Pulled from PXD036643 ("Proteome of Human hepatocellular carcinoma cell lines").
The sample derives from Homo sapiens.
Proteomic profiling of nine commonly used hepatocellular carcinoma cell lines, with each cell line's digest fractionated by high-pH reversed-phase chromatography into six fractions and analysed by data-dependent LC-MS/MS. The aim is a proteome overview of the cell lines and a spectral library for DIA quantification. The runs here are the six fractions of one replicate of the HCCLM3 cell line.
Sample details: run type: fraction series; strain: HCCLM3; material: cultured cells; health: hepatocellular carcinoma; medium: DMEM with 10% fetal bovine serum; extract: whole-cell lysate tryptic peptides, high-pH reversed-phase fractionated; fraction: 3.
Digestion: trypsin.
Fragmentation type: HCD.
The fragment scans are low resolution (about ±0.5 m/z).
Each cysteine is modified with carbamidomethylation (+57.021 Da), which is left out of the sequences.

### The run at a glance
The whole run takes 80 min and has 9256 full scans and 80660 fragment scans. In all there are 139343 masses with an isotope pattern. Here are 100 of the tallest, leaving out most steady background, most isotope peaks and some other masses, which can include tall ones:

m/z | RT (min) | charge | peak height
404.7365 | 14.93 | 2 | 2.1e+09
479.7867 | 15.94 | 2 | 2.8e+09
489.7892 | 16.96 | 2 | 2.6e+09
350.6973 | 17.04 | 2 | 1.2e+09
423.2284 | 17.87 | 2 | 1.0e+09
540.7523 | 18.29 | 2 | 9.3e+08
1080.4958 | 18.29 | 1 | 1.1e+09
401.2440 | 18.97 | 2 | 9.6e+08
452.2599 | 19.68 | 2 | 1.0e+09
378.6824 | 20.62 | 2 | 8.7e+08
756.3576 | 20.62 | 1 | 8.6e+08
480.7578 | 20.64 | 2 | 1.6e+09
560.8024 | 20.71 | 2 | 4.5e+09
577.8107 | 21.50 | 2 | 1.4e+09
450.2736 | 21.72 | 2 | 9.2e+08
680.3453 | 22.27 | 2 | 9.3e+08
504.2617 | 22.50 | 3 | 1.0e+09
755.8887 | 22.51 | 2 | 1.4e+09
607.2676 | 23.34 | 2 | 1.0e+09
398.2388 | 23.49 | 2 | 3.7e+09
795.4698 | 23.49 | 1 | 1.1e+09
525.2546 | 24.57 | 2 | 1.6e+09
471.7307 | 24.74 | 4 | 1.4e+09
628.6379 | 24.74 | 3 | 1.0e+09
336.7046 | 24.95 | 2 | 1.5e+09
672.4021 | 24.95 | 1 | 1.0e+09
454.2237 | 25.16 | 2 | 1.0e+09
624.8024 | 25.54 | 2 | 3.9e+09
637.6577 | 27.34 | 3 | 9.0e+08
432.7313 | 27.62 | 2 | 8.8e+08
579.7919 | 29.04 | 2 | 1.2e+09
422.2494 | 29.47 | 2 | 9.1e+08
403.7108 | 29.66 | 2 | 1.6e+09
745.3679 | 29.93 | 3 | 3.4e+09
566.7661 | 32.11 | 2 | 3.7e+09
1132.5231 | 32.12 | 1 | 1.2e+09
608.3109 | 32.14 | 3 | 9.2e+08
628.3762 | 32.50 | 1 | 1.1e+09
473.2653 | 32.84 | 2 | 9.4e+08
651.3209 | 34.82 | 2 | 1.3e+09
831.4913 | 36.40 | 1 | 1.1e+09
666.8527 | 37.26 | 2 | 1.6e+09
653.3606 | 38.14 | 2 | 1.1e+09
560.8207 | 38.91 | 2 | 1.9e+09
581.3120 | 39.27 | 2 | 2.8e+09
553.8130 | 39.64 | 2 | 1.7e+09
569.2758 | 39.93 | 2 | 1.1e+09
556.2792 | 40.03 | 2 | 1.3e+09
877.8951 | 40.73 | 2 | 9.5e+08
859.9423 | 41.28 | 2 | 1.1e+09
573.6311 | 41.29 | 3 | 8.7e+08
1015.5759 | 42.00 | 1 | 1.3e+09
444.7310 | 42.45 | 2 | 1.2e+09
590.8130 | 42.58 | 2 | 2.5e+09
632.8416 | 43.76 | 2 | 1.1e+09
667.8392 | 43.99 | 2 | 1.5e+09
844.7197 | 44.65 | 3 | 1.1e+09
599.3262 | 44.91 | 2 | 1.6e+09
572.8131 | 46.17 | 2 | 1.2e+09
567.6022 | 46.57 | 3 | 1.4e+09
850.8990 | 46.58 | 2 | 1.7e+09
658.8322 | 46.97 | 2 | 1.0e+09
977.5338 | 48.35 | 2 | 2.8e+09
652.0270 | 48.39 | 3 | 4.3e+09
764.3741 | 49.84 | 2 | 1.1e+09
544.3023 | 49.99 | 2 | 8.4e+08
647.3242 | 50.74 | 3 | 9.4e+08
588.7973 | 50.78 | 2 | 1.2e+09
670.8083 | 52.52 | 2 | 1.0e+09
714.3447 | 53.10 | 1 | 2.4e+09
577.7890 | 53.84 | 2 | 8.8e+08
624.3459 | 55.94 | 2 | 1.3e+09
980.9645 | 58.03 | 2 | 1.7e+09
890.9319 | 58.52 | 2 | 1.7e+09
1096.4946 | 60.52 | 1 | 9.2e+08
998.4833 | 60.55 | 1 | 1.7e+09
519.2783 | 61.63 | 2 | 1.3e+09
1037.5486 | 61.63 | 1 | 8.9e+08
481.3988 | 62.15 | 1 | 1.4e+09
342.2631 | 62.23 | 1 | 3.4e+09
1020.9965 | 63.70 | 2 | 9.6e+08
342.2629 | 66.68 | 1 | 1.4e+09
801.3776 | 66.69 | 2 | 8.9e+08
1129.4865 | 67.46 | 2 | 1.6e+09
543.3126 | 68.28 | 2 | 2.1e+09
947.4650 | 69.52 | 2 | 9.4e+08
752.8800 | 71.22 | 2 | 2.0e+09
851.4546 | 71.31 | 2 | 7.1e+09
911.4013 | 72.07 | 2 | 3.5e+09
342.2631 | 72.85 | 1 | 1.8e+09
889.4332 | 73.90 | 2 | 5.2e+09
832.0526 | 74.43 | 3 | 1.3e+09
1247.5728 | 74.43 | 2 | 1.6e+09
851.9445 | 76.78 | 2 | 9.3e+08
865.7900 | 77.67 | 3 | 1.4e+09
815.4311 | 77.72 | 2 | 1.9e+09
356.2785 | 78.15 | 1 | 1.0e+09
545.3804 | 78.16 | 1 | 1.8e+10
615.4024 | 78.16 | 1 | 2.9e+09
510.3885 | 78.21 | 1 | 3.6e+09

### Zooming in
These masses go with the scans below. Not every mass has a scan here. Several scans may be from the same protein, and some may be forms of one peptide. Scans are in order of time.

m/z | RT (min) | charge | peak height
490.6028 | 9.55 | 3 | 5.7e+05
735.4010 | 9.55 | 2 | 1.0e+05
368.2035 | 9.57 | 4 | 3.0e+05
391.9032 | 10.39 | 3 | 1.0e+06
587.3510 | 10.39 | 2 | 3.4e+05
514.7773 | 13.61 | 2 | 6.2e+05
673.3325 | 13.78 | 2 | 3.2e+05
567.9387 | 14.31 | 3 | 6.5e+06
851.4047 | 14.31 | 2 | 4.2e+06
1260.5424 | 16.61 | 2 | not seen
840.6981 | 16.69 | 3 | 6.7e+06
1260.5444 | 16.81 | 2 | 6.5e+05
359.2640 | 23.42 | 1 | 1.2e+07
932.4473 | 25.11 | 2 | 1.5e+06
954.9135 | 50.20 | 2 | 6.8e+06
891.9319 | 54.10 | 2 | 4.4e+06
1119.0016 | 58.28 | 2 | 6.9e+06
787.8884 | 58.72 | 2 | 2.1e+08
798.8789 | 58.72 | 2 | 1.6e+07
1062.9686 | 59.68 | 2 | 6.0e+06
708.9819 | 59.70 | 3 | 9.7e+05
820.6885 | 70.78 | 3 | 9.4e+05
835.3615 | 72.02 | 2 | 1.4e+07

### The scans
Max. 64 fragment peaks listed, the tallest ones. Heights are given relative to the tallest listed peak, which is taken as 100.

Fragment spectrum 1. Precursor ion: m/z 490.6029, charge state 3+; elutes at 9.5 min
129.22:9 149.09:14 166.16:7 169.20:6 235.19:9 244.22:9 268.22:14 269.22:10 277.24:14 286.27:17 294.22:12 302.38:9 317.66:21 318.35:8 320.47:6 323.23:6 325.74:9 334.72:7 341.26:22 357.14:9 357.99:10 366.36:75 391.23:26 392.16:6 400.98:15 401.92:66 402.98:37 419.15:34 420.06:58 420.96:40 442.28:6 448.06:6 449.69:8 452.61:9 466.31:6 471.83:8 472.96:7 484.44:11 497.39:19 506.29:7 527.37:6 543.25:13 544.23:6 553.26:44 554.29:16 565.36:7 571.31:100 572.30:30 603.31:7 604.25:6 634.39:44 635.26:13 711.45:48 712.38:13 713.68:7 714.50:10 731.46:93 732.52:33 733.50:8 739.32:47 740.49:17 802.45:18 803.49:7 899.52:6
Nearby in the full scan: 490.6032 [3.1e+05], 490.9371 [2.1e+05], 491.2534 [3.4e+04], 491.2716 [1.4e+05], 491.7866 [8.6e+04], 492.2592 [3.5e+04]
Peaks accounted for: 571.31 (b5), 731.46 (y6), 366.36 (y6++), 401.92 (y7++), 739.32 (b7), 553.26 (b5-H2O), 634.39 (y5), 419.15 (b8++), 732.52 (y6 iso1), 572.30 (b5 iso1), 341.26 (y3), 497.39 (y4), 802.45 (y7), 286.27 (b2 or b5++), 740.49 (b7 iso1), 268.22 (b2-H2O or y7+++), 635.26 (y5 iso1), 244.22 (y2), 325.74 (b6-H2O++), 129.22 (y1-H2O), 334.72 (b6++), 565.36 (b10++), 803.49 (y7 iso1), 323.23 (y3-H2O), 466.31 (b4-H2O), 899.52 (y8)
Call: ERPTSPAPHRPPK (0.99)
Source protein: NAD-dependent protein deacylase sirtuin-6 (SIRT6, Q8N6T7)

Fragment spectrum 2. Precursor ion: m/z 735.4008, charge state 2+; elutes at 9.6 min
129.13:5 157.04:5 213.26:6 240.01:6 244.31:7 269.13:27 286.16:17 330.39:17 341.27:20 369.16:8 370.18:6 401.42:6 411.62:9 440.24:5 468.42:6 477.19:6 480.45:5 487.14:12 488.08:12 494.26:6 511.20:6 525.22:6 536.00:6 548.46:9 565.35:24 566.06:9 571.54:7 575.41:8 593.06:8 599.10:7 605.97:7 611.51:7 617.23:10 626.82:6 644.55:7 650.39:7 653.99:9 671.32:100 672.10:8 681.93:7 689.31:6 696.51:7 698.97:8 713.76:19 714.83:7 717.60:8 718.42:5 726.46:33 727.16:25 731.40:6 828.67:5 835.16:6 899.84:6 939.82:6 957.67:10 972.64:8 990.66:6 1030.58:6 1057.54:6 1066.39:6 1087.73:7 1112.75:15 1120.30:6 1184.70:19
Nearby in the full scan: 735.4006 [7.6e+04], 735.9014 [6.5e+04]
The same neutral mass as scan 1, in a different charge state and at about the same time. The peaks in common include scan 1's b10++, y2, y3 and y6.
Peaks accounted for: 671.32 (y12++), 726.46 (precursor-H2O++), 269.13 (b2-NH3), 565.35 (b10++), 341.27 (y3), 1184.70 (y11), 286.16 (b2), 1112.75 (b10-NH3), 593.06 (y11++), 1087.73 (y10), 650.39 (b6-H2O), 244.31 (y2), 731.40 (y6), 480.45 (y4-NH3), 129.13 (y1-H2O)
Call: ERPTSPAPHRPPK (0.99)
Source protein: NAD-dependent protein deacylase sirtuin-6 (SIRT6, Q8N6T7)

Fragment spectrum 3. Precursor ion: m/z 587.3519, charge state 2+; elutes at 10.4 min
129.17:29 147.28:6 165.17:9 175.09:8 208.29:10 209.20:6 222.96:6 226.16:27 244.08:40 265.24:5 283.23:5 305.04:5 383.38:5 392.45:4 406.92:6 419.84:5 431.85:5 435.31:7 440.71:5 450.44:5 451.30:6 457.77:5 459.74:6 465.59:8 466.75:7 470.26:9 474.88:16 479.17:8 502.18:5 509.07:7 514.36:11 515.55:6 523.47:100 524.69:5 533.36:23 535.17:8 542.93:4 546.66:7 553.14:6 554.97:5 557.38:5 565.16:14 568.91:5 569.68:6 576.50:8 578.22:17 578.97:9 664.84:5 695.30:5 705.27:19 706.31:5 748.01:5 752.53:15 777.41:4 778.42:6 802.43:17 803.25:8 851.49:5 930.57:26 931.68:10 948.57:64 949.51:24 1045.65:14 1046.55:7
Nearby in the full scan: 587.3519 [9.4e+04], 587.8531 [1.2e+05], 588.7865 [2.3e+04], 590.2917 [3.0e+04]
Peaks accounted for: 523.47 (y10++), 948.57 (y9), 244.08 (y2), 129.17 (y1-H2O), 226.16 (b2), 930.57 (b9), 949.51 (y9 iso1), 578.22 (precursor-H2O++), 474.88 (y9++), 752.53 (y7), 1045.65 (y10), 514.36 (b10++ or y10-H2O++), 208.29 (b2-H2O), 931.68 (b9 iso1), 470.26 (y4), 479.17 (b5), 576.50 (b6), 1046.55 (y10 iso1), 451.30 (a5), 147.28 (y1), 851.49 (y8)
Call: KPPVGPKPEPK (0.99)
Source protein: Signal-transducing adaptor protein 2 (STAP2, Q9UGK3)

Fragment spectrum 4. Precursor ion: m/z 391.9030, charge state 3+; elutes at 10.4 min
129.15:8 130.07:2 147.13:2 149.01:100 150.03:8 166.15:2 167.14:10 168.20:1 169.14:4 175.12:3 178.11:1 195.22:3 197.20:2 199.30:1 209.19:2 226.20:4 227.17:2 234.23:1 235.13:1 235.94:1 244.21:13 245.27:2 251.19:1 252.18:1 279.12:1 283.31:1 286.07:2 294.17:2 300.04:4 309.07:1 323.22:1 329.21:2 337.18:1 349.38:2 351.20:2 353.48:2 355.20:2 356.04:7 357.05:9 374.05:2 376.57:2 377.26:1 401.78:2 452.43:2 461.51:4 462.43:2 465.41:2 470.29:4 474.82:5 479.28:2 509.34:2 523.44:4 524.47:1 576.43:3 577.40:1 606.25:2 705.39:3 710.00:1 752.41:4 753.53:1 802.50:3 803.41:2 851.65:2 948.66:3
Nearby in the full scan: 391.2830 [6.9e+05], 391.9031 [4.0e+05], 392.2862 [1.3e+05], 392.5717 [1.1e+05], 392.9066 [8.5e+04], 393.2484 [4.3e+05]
The same neutral mass as scan 3, at another charge and at about the same time. The peaks in common include scan 3's b6, y1, y2, y4, y7, y9, y9++ and y10++.
Peaks accounted for: 244.21 (y2), 129.15 (y1-H2O), 474.82 (y9++), 470.29 (y4), 752.41 (y7), 523.44 (y10++), 576.43 (b6), 948.66 (y9), 147.13 (y1), 577.40 (b6 iso1), 753.53 (y7 iso1)
Call: KPPVGPKPEPK (0.99)
Source protein: Signal-transducing adaptor protein 2 (STAP2, Q9UGK3)

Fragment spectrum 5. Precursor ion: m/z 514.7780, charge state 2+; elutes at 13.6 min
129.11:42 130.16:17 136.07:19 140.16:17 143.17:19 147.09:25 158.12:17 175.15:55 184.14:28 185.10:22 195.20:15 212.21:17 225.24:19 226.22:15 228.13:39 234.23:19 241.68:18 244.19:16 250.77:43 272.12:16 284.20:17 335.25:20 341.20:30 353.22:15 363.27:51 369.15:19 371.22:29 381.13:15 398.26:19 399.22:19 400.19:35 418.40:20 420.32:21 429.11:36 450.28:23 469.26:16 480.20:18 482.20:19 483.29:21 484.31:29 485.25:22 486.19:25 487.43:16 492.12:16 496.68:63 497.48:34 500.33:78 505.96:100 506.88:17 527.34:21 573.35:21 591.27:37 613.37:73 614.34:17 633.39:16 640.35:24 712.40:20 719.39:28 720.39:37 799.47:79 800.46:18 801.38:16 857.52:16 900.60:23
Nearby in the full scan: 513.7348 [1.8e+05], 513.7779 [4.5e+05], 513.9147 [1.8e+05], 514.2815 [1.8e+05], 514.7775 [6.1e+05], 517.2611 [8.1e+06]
Peaks accounted for: 505.96 (precursor-H2O++), 799.47 (y7), 500.33 (y4), 613.37 (y5), 175.15 (y1), 363.27 (y3), 250.77 (y4++), 400.19 (y7++), 900.60 (y8), 483.29 (y4-NH3), 712.40 (y6), 398.26 (b4-H2O), 800.46 (y7 iso1), 212.21 (b2-H2O), 614.34 (y5 iso1), 158.12 (y1-NH3), 244.19 (y2-H2O)
Call: QTSVLHTSR (0.99)
Source protein: Microtubule-associated serine/threonine-protein kinase 3 (MAST3, O60307)

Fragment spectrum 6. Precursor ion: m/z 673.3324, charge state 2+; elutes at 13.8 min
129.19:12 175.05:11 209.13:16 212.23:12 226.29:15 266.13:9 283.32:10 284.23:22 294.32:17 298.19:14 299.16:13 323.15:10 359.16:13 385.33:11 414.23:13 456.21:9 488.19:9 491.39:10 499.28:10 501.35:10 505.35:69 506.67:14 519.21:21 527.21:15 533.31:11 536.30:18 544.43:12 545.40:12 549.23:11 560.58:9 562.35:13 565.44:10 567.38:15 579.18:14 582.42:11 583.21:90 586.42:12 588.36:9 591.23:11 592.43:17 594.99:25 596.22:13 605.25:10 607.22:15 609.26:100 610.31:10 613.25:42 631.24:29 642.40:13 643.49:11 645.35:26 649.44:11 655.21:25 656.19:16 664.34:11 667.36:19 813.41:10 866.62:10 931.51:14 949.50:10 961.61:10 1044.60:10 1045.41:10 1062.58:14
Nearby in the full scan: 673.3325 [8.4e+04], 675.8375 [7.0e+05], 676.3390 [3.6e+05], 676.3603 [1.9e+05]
Peaks accounted for: 505.35 (a5), 284.23 (y3), 1062.58 (b11), 586.42 (b6-H2O), 533.31 (b5), 385.33 (y4), 664.34 (precursor-H2O++), 961.61 (b10), 1044.60 (b11-H2O), 813.41 (y9), 266.13 (y3-H2O), 456.21 (y5), 588.36 (y12++)
Call: IGPQHAATNATHAG (0.75)
Source protein: Ras-related protein Rab-2A (RAB2A, P61019), if the peptide is right

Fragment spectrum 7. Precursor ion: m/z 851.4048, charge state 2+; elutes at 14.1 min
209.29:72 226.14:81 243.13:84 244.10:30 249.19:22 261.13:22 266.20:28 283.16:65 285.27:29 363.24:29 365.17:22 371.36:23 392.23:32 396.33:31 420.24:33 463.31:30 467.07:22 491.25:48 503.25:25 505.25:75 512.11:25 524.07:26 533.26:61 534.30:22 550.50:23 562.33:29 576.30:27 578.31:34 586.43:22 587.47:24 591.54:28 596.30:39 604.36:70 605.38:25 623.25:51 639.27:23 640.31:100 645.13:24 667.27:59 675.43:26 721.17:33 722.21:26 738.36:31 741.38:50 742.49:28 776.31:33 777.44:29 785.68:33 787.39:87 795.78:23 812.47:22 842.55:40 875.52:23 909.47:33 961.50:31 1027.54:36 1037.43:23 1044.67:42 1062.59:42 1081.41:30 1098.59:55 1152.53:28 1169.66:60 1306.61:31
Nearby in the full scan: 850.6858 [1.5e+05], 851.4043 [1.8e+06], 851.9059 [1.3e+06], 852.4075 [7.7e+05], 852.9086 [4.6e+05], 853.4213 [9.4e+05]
Peaks accounted for: 640.31 (y7), 243.13 (y3-H2O), 604.36 (b6), 533.26 (b5), 1169.66 (y13), 1098.59 (y12), 741.38 (y8), 1062.59 (b11), 842.55 (precursor-H2O++), 1027.54 (y11), 776.31 (b8), 1306.61 (y14), 396.33 (b4), 961.50 (b10), 1081.41 (y12-NH3), 742.49 (y8 iso1), 1152.53 (y13-NH3), 576.30 (a6 or y13-H2O++), 675.43 (b7), 503.25 (y6), 605.38 (b6 iso1), 587.47 (b6-NH3), 534.30 (b5 iso1), 812.47 (y9), 586.43 (b6-H2O), 261.13 (y3)
Call: IGPQHAATNATHAGNQGG (0.99)
Source protein: Ras-related protein Rab-2A (RAB2A, P61019)

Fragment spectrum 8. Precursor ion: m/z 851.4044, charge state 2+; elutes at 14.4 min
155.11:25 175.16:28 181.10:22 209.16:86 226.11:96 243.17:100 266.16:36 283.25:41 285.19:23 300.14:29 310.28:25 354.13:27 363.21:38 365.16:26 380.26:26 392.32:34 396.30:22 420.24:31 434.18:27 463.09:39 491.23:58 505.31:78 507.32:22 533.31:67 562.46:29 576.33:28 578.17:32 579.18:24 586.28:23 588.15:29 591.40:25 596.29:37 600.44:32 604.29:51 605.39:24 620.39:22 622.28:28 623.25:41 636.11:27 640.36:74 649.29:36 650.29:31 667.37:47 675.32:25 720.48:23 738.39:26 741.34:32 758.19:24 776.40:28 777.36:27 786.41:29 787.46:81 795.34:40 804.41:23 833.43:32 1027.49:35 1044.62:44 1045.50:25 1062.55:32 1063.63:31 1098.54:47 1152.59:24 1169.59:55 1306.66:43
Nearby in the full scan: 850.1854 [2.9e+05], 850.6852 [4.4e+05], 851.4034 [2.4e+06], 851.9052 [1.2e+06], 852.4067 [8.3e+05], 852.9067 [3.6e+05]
The same precursor as scan 7 and at about the same time. The peaks in common include that scan's b8, b11, y7, y8, y11, y12, y13 and y14.
Peaks accounted for: 243.17 (y3-H2O), 505.31 (a5 or y11-H2O++), 640.36 (y7), 533.31 (b5), 1169.59 (y13), 604.29 (b6), 1098.54 (y12), 1306.66 (y14), 1027.49 (y11), 1062.55 (b11), 600.44 (b12++), 741.34 (y8), 776.40 (b8), 576.33 (a6), 622.28 (y7-H2O), 675.32 (b7), 1152.59 (y13-NH3), 605.39 (b6 iso1), 586.28 (b6-H2O), 396.30 (b4)
Call: IGPQHAATNATHAGNQGG (0.99)
Source protein: Ras-related protein Rab-2A (RAB2A, P61019)

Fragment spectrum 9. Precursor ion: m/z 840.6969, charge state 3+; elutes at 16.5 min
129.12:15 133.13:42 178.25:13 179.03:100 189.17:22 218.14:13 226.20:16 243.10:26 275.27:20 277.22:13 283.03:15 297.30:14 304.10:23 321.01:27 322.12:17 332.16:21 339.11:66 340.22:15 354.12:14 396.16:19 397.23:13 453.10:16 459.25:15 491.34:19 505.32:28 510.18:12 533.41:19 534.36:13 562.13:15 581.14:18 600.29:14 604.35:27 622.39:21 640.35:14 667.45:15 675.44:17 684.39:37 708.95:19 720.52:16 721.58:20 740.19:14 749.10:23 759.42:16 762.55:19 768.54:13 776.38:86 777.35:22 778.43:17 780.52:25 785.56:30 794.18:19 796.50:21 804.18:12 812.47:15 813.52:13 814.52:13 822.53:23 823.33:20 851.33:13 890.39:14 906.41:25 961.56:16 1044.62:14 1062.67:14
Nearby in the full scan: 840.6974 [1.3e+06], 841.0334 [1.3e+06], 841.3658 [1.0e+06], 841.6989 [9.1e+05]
Compared with scan 7, this peptide measures about 818.27 Da heavier. The peaks in common include scan 7's b5, b6, b7 and b8.
Peaks accounted for: 179.03 (y1), 776.38 (b8), 339.11 (y2), 785.56 (b16++), 505.32 (a5), 604.35 (b6), 321.01 (y2-H2O), 780.52 (y16++), 906.41 (b19++), 777.35 (b8 iso1), 721.58 (b15++), 396.16 (y3 or b4), 533.41 (b5), 581.14 (y6), 675.44 (b7), 961.56 (b10 or b20-H2O++), 453.10 (y4), 600.29 (b12++), 890.39 (b9), 510.18 (y5)
Call: IGPQHAATNATHAGNQGGQQAGGGCC (0.99)
Source protein: Ras-related protein Rab-2A (RAB2A, P61019)

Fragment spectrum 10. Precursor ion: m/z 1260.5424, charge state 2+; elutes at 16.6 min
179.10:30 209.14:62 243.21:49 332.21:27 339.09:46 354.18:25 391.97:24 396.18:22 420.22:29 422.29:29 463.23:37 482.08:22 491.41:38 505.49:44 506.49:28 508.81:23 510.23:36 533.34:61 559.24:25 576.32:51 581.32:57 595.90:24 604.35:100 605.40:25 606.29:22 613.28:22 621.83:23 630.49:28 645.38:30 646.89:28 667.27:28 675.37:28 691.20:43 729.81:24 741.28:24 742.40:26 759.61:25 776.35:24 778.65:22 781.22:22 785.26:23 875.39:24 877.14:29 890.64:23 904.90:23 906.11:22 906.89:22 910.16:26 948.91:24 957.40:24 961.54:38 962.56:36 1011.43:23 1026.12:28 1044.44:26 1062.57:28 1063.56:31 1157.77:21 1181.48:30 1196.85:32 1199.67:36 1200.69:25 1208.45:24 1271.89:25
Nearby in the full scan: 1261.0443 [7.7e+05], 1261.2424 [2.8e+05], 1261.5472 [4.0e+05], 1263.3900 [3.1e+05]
The same neutral mass as scan 9, in a different charge state and at about the same time. Shared peaks include scan 9's b6, b7, b8, b9, y1, y2, y5 and y6.
Peaks accounted for: 604.35 (b6), 533.34 (b5), 581.32 (y6), 339.09 (y2), 691.20 (y7-H2O), 961.54 (b10), 510.23 (y5), 1199.67 (b12), 179.10 (y1), 675.37 (b7), 1062.57 (b11), 605.40 (b6 iso1), 1200.69 (b12 iso1), 729.81 (y15++), 776.35 (b8), 890.64 (b9), 396.18 (y3 or b4)
Call: IGPQHAATNATHAGNQGGQQAGGGCC (0.99)
Source protein: Ras-related protein Rab-2A (RAB2A, P61019)

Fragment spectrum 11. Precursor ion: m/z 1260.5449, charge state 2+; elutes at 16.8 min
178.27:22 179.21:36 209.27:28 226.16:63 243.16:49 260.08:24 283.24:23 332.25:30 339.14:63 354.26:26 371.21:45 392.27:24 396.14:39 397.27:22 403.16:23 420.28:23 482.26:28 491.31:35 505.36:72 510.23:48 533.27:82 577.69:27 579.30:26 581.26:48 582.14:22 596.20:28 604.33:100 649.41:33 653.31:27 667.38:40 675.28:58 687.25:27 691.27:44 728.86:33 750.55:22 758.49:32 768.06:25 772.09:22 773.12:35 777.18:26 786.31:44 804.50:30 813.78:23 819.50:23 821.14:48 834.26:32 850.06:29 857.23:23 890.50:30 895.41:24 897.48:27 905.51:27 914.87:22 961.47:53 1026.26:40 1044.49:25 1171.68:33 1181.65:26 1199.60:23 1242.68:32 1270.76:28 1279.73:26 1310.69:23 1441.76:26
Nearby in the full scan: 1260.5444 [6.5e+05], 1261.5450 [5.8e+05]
The same precursor as scan 10 and at about the same time. The peaks in common include scan 10's b7, b9, b10, b12, y1, y2, y5 and y6.
Peaks accounted for: 604.33 (b6), 533.27 (b5), 505.36 (a5), 339.14 (y2), 675.28 (b7), 961.47 (b10), 510.23 (y5), 581.26 (y6), 691.27 (y7-H2O), 396.14 (y3), 179.21 (y1), 1171.68 (b25++ or a12), 758.49 (b8-H2O), 890.50 (b9), 1270.76 (b13), 1181.65 (b12-H2O), 1441.76 (b15), 1044.49 (b11-H2O), 1199.60 (b12), 1310.69 (b14-NH3), 582.14 (y6 iso1)
Call: IGPQHAATNATHAGNQGGQQAGGGCC (0.99)
Source protein: Ras-related protein Rab-2A (RAB2A, P61019)

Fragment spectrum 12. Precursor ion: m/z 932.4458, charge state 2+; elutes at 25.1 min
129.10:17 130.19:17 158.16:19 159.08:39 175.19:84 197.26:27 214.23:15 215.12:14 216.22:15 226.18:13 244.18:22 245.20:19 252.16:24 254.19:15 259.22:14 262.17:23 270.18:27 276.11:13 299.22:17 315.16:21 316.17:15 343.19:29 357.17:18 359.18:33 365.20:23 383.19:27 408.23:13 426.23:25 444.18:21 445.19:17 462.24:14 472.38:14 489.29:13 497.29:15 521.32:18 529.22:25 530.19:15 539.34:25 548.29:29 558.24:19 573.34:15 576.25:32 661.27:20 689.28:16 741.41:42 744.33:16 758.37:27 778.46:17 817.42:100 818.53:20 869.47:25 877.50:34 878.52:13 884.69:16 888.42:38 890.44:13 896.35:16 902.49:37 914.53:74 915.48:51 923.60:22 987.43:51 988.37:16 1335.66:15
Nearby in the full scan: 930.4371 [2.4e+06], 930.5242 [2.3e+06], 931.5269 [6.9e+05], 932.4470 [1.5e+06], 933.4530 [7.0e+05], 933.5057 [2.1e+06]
Peaks accounted for: 175.19 (y1), 987.43 (b8), 159.08 (immonium W), 877.50 (y8), 343.19 (y3-H2O), 383.19 (b3-NH3), 529.22 (b4), 262.17 (y2), 923.60 (precursor-H2O++), 244.18 (y2-H2O), 158.16 (y1-NH3), 778.46 (y7), 988.37 (b8 iso1), 744.33 (b6), 214.23 (b2), 1335.66 (y12), 462.24 (y4), 878.52 (y8 iso1)
Call: GRWESQQDVSQTTVSR (0.99)
Source protein: Kinesin-like protein KIF13B (KIF13B, Q9NQT8)

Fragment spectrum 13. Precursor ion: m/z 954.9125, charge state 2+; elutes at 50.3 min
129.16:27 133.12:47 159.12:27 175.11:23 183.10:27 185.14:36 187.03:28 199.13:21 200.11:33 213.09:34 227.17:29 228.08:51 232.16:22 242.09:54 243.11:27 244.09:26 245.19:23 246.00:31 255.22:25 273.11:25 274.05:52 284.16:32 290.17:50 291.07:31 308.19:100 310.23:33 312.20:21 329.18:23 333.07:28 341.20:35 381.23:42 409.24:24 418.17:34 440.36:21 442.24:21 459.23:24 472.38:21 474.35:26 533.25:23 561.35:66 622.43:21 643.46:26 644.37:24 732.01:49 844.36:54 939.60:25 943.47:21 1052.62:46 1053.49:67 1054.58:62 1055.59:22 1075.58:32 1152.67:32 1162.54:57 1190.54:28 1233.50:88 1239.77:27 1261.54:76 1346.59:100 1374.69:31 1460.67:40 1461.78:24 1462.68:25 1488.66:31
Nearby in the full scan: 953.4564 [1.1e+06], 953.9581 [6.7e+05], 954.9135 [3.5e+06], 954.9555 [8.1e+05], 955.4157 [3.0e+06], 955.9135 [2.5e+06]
Peaks accounted for: 308.19 (y2), 1261.54 (b12), 561.35 (b5), 844.36 (b8), 290.17 (a3), 1374.69 (b13), 1488.66 (b14), 187.03 (b2), 1190.54 (b11), 159.12 (a2), 533.25 (a5), 943.47 (b9), 472.38 (b9++)
Call: GEMSRPGEVCSALNLCE (0.99)
Source protein: Prosaposin (PSAP, P07602)

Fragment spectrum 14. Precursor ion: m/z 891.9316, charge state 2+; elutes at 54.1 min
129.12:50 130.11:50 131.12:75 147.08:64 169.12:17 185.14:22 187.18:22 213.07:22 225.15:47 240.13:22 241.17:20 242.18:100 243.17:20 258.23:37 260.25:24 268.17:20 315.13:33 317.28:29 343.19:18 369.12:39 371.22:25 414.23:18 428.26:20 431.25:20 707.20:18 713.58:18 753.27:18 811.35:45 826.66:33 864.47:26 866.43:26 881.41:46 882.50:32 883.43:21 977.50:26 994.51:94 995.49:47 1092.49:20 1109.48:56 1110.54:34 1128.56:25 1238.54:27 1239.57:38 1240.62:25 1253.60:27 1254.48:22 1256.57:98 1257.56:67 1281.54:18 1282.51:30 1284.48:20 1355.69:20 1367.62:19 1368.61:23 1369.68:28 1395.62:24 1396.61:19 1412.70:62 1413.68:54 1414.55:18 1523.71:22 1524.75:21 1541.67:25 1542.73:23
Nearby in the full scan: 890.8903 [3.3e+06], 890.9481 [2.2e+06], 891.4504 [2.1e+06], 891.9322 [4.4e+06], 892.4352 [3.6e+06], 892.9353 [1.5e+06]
Peaks accounted for: 242.18 (b2), 1256.57 (y11), 994.51 (y9), 1257.56 (y11 iso1), 147.08 (y1), 1412.70 (y13), 1109.48 (y10), 1413.68 (y13 iso1), 129.12 (y1-H2O), 995.49 (y9 iso1), 225.15 (b2-NH3), 881.41 (y8), 1239.57 (y11-NH3), 1110.54 (y10 iso1), 882.50 (y8 iso1), 317.28 (y3), 1253.60 (a11), 1238.54 (y11-H2O), 977.50 (y9-NH3), 864.47 (y8-NH3), 1240.62 (y11-NH3 iso1), 371.22 (b3), 1541.67 (y14), 1395.62 (y13-NH3), 260.25 (y2), 1542.73 (y14 iso1), 1523.71 (b14), 431.25 (y4), 1355.69 (y12), 1092.49 (y10-NH3), 428.26 (b4), 1396.61 (y13-NH3 iso1), 707.20 (y13++), 414.23 (y4-NH3), 343.19 (a3), 1281.54 (b11)
Call: IQEGVFDINNEANGIK, carrying a sodium ion in place of a proton (+21.982 Da) at an undetermined site (0.90)
Source protein: Ras-related protein Rab-2A (RAB2A, P61019)

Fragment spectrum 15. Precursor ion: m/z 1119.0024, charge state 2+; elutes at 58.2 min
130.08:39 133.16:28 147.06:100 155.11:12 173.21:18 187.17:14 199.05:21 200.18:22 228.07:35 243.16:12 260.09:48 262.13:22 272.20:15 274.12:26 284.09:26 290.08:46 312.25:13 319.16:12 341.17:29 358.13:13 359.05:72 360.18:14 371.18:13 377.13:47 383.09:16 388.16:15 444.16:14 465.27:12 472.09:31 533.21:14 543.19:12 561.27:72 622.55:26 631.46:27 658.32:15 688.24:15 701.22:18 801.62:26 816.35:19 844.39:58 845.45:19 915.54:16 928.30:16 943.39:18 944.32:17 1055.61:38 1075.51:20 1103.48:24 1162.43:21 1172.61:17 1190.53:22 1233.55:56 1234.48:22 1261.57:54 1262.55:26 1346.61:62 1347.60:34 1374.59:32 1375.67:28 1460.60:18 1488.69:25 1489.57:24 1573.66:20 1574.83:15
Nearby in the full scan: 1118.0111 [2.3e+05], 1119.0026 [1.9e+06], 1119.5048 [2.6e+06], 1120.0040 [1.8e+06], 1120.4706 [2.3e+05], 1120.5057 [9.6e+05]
Against scan 13, this peptide measures about 328.18 Da heavier. The peaks in common include scan 13's b2, b5, b8, b9, b11, b12, b13 and b14.
Peaks accounted for: 147.06 (y1), 561.27 (b5), 844.39 (b8), 1261.57 (b12), 260.09 (y2), 377.13 (a4), 290.08 (a3), 130.08 (y1-NH3), 1374.59 (b13), 631.46 (b12++), 801.62 (b15++), 1262.55 (b12 iso1), 1488.69 (b14), 1489.57 (b14 iso1), 1103.48 (b10), 1190.53 (b11), 1075.51 (a10), 845.45 (b8 iso1), 816.35 (a8), 943.39 (b9), 388.16 (b4-NH3), 658.32 (b6), 533.21 (a5), 187.17 (b2), 243.16 (y2-NH3), 543.19 (b5-H2O)
Call: GEMSRPGEVCSALNLCESLQ (0.99)
Source protein: Prosaposin (PSAP, P07602)

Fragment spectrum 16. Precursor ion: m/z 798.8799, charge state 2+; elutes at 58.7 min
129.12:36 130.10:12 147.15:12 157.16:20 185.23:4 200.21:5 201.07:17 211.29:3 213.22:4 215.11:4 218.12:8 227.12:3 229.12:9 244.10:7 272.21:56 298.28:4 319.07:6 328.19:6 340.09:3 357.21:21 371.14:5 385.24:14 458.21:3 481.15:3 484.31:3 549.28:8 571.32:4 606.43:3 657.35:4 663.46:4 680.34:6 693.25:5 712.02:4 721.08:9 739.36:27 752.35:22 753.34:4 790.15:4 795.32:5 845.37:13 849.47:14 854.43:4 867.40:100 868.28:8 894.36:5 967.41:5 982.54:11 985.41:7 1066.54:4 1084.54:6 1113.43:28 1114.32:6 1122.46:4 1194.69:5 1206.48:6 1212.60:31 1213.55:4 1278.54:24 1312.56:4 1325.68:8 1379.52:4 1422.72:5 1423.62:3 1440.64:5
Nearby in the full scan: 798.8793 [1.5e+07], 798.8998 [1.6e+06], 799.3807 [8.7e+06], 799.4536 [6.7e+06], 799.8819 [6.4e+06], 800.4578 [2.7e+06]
Peaks accounted for: 272.21 (b3), 129.12 (a2), 1212.60 (y12), 1113.43 (y11), 1278.54 (b13), 752.35 (b7), 357.21 (a4), 157.16 (b2), 201.07 (y2-NH3), 849.47 (b8), 385.24 (b4), 845.37 (y9), 147.15 (y1), 982.54 (y10), 721.08 (y14++), 218.12 (y2), 1325.68 (y13), 244.10 (a3), 319.07 (y3), 1114.32 (y11 iso1), 1440.64 (y14), 200.21 (y2-H2O), 1194.69 (y12-H2O), 1379.52 (b14), 790.15 (precursor-H2O++), 1213.55 (y12 iso1), 663.46 (y13++), 753.34 (b7 iso1), 484.31 (b5)
Call: GVDIVMDPLGGSDTAK, carrying a sodium ion in place of a proton (+21.982 Da) at an undetermined site (0.90)
Source protein: Synaptic vesicle membrane protein VAT-1 homolog (VAT1, Q99536)

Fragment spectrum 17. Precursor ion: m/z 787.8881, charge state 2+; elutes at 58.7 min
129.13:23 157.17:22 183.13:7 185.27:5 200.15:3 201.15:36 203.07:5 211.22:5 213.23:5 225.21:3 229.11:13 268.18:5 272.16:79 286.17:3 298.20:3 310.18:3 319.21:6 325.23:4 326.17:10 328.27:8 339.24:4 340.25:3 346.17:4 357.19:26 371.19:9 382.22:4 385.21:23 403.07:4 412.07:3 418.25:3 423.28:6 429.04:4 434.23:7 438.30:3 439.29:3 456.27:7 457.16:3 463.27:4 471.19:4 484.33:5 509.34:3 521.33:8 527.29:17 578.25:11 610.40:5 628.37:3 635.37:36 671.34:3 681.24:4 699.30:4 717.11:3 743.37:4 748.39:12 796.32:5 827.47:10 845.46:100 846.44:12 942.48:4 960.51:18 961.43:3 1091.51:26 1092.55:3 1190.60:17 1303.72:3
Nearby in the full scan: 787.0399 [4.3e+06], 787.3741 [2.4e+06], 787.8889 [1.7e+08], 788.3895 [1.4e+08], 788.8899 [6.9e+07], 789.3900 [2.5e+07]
Compared with scan 16, this peptide measures about 21.98 Da lighter. The peaks in common include that scan's b2, b3, b4, b5, y3 and y9. Moved by the same mass: scan 16's y10 to 960.51, y11 to 1091.51, y12 to 1190.60, y13 to 1303.72.
Peaks accounted for: 845.46 (y9), 272.16 (b3), 635.37 (y7), 201.15 (y2-NH3), 357.19 (a4), 1091.51 (y11), 129.13 (a2 or y1-H2O), 385.21 (b4), 157.17 (b2), 960.51 (y10), 1190.60 (y12), 846.44 (y9 iso1), 748.39 (y8), 578.25 (y6), 827.47 (b8 or y9-H2O), 521.33 (y5), 434.23 (y4), 456.27 (a5), 319.21 (y3), 423.28 (y9++), 484.33 (b5), 942.48 (y10-H2O), 961.43 (y10 iso1), 200.15 (y2-H2O), 1092.55 (y11 iso1), 1303.72 (y13)
Call: GVDIVMDPLGGSDTAK (0.99)
Source protein: Synaptic vesicle membrane protein VAT-1 homolog (VAT1, Q99536)

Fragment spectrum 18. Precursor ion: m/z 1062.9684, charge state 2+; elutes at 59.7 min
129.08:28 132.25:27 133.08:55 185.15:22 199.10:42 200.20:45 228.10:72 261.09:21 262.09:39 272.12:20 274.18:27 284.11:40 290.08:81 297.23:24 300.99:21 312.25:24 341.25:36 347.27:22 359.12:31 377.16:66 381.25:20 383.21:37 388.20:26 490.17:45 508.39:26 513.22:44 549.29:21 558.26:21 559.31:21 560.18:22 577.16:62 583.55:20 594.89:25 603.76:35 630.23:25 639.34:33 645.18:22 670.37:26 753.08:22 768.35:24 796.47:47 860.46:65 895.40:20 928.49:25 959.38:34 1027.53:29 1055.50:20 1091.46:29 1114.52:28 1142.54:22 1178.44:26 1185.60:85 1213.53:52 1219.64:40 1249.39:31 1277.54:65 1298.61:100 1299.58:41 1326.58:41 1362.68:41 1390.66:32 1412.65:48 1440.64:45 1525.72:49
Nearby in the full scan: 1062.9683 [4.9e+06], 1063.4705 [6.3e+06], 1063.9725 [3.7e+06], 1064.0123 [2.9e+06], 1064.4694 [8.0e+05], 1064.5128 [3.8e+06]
Peaks accounted for: 1277.54 (b12), 860.46 (b8), 577.16 (b5), 603.76 (b11++), 959.38 (b9), 639.34 (b12++), 1390.66 (b13), 1091.46 (a10), 132.25 (y1), 508.39 (y4), 1178.44 (a11), 753.08 (b14++), 560.18 (b5-NH3), 549.29 (a5)
Call: GEM[Oxidation]SRPGEVCSALNLCESL (0.99)
Source protein: Prosaposin (PSAP, P07602)

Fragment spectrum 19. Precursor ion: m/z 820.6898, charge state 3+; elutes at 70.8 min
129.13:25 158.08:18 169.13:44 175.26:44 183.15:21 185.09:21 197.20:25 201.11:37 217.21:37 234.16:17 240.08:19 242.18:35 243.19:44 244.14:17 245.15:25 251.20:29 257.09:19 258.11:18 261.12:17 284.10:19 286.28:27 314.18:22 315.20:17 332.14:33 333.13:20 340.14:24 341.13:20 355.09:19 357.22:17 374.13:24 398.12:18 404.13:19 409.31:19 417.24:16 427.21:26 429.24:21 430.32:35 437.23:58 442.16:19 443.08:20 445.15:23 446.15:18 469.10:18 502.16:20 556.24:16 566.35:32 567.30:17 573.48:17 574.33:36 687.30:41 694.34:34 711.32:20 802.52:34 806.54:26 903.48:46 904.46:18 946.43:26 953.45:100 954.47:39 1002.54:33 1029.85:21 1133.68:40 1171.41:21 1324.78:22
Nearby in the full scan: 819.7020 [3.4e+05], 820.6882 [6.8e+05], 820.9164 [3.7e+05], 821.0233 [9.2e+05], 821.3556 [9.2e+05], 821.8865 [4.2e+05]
Peaks accounted for: 903.48 (y8), 175.26 (y1), 687.30 (y6), 1133.68 (y10), 574.33 (y5), 802.52 (y7), 1002.54 (y9), 374.13 (a4), 1029.85 (y17++), 429.24 (y4-NH3), 257.09 (y2-NH3), 904.46 (y8 iso1), 158.08 (y1-NH3), 556.24 (y5-H2O)
Call: DNGDVCQDCIQMVTDIQTAVR + a sodium ion in place of a proton (+21.982 Da) (site open) (0.40)
Source protein: Prosaposin (PSAP, P07602), if the peptide is right

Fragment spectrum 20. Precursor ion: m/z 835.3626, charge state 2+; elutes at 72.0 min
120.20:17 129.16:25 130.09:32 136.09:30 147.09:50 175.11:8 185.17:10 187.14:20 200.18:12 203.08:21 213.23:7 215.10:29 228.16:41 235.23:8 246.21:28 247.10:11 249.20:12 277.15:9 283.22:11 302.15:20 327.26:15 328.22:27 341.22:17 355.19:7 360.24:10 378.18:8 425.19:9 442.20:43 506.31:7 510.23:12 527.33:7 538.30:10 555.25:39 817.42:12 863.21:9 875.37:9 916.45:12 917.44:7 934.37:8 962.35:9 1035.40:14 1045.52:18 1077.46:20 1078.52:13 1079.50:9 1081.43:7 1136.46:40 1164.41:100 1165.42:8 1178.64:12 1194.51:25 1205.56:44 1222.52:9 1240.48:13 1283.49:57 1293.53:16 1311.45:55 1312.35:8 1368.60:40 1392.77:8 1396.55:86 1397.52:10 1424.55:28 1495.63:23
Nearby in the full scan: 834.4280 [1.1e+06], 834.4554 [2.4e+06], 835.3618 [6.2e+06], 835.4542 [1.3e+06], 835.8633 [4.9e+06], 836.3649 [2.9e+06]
Peaks accounted for: 1164.41 (b9), 1283.49 (a10), 1311.45 (b10), 147.09 (y1), 1205.56 (y9), 228.16 (y2-H2O), 1368.60 (y10), 130.09 (y1-NH3), 136.09 (immonium Y), 246.21 (y2), 1424.55 (b11), 129.16 (y1-H2O), 1495.63 (a12), 203.08 (b2), 302.15 (b3), 1045.52 (y8), 120.20 (immonium F), 341.22 (y3-H2O), 1293.53 (b10-H2O), 1035.40 (b8), 185.17 (b2-H2O), 875.37 (b7), 1165.42 (b9 iso1), 1312.35 (b10 iso1), 175.11 (a2), 506.31 (y4)
Call: SDVYCEVCEFLVK and a sodium ion in place of a proton (+21.982 Da), position not fixed by the fragments (0.90)
Source protein: Prosaposin (PSAP, P07602)

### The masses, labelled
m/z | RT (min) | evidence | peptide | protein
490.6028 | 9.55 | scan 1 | ERPTSPAPHRPPK | SIRT6
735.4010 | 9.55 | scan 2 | ERPTSPAPHRPPK | SIRT6
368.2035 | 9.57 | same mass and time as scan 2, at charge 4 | ERPTSPAPHRPPK | SIRT6
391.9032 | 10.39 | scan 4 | KPPVGPKPEPK | STAP2
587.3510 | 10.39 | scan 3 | KPPVGPKPEPK | STAP2
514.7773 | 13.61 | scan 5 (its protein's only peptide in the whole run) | QTSVLHTSR | MAST3 (rests on one peptide)
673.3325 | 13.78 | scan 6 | IGPQHAATNATHAG (uncertain) | RAB2A, if the peptide is right
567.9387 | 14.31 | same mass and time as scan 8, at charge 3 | IGPQHAATNATHAGNQGG | RAB2A
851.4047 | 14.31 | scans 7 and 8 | IGPQHAATNATHAGNQGG | RAB2A
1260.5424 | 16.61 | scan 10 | IGPQHAATNATHAGNQGGQQAGGGCC | RAB2A
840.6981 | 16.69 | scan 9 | IGPQHAATNATHAGNQGGQQAGGGCC | RAB2A
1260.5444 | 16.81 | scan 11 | IGPQHAATNATHAGNQGGQQAGGGCC | RAB2A
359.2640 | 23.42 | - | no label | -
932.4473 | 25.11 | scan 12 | GRWESQQDVSQTTVSR | KIF13B
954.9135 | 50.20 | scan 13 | GEMSRPGEVCSALNLCE | PSAP
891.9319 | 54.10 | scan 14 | IQEGVFDINNEANGIK, carrying a sodium ion in place of a proton (+21.982 Da) at an undetermined site | RAB2A
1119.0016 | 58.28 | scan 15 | GEMSRPGEVCSALNLCESLQ | PSAP
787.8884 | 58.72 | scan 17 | GVDIVMDPLGGSDTAK | VAT1
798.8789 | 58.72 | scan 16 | GVDIVMDPLGGSDTAK with a sodium ion in place of a proton (+21.982 Da) (unlocalised) | VAT1
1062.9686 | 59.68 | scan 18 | GEM[Oxidation]SRPGEVCSALNLCESL | PSAP
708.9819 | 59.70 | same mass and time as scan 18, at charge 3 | GEM[Oxidation]SRPGEVCSALNLCESL | PSAP
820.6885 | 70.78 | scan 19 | DNGDVCQDCIQMVTDIQTAVR and a sodium ion in place of a proton (+21.982 Da), position not fixed by the fragments (only a guess) | PSAP, if the peptide is right
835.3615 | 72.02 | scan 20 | SDVYCEVCEFLVK and a sodium ion in place of a proton (+21.982 Da), position not fixed by the fragments | PSAP

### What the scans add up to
- Scans 7, 8, 9, 10, 11 and 14: 3 peptides of Ras-related protein Rab-2A (RAB2A, P61019). These scans cover residues 171-212 of its 212 residues. Scan 6 may belong here too.
- Scans 13, 15, 18 and 20: 4 peptides of Prosaposin (PSAP, P07602). These scans cover residues 123-142 and 311-323 of its 524 residues. Scan 19 may belong here too.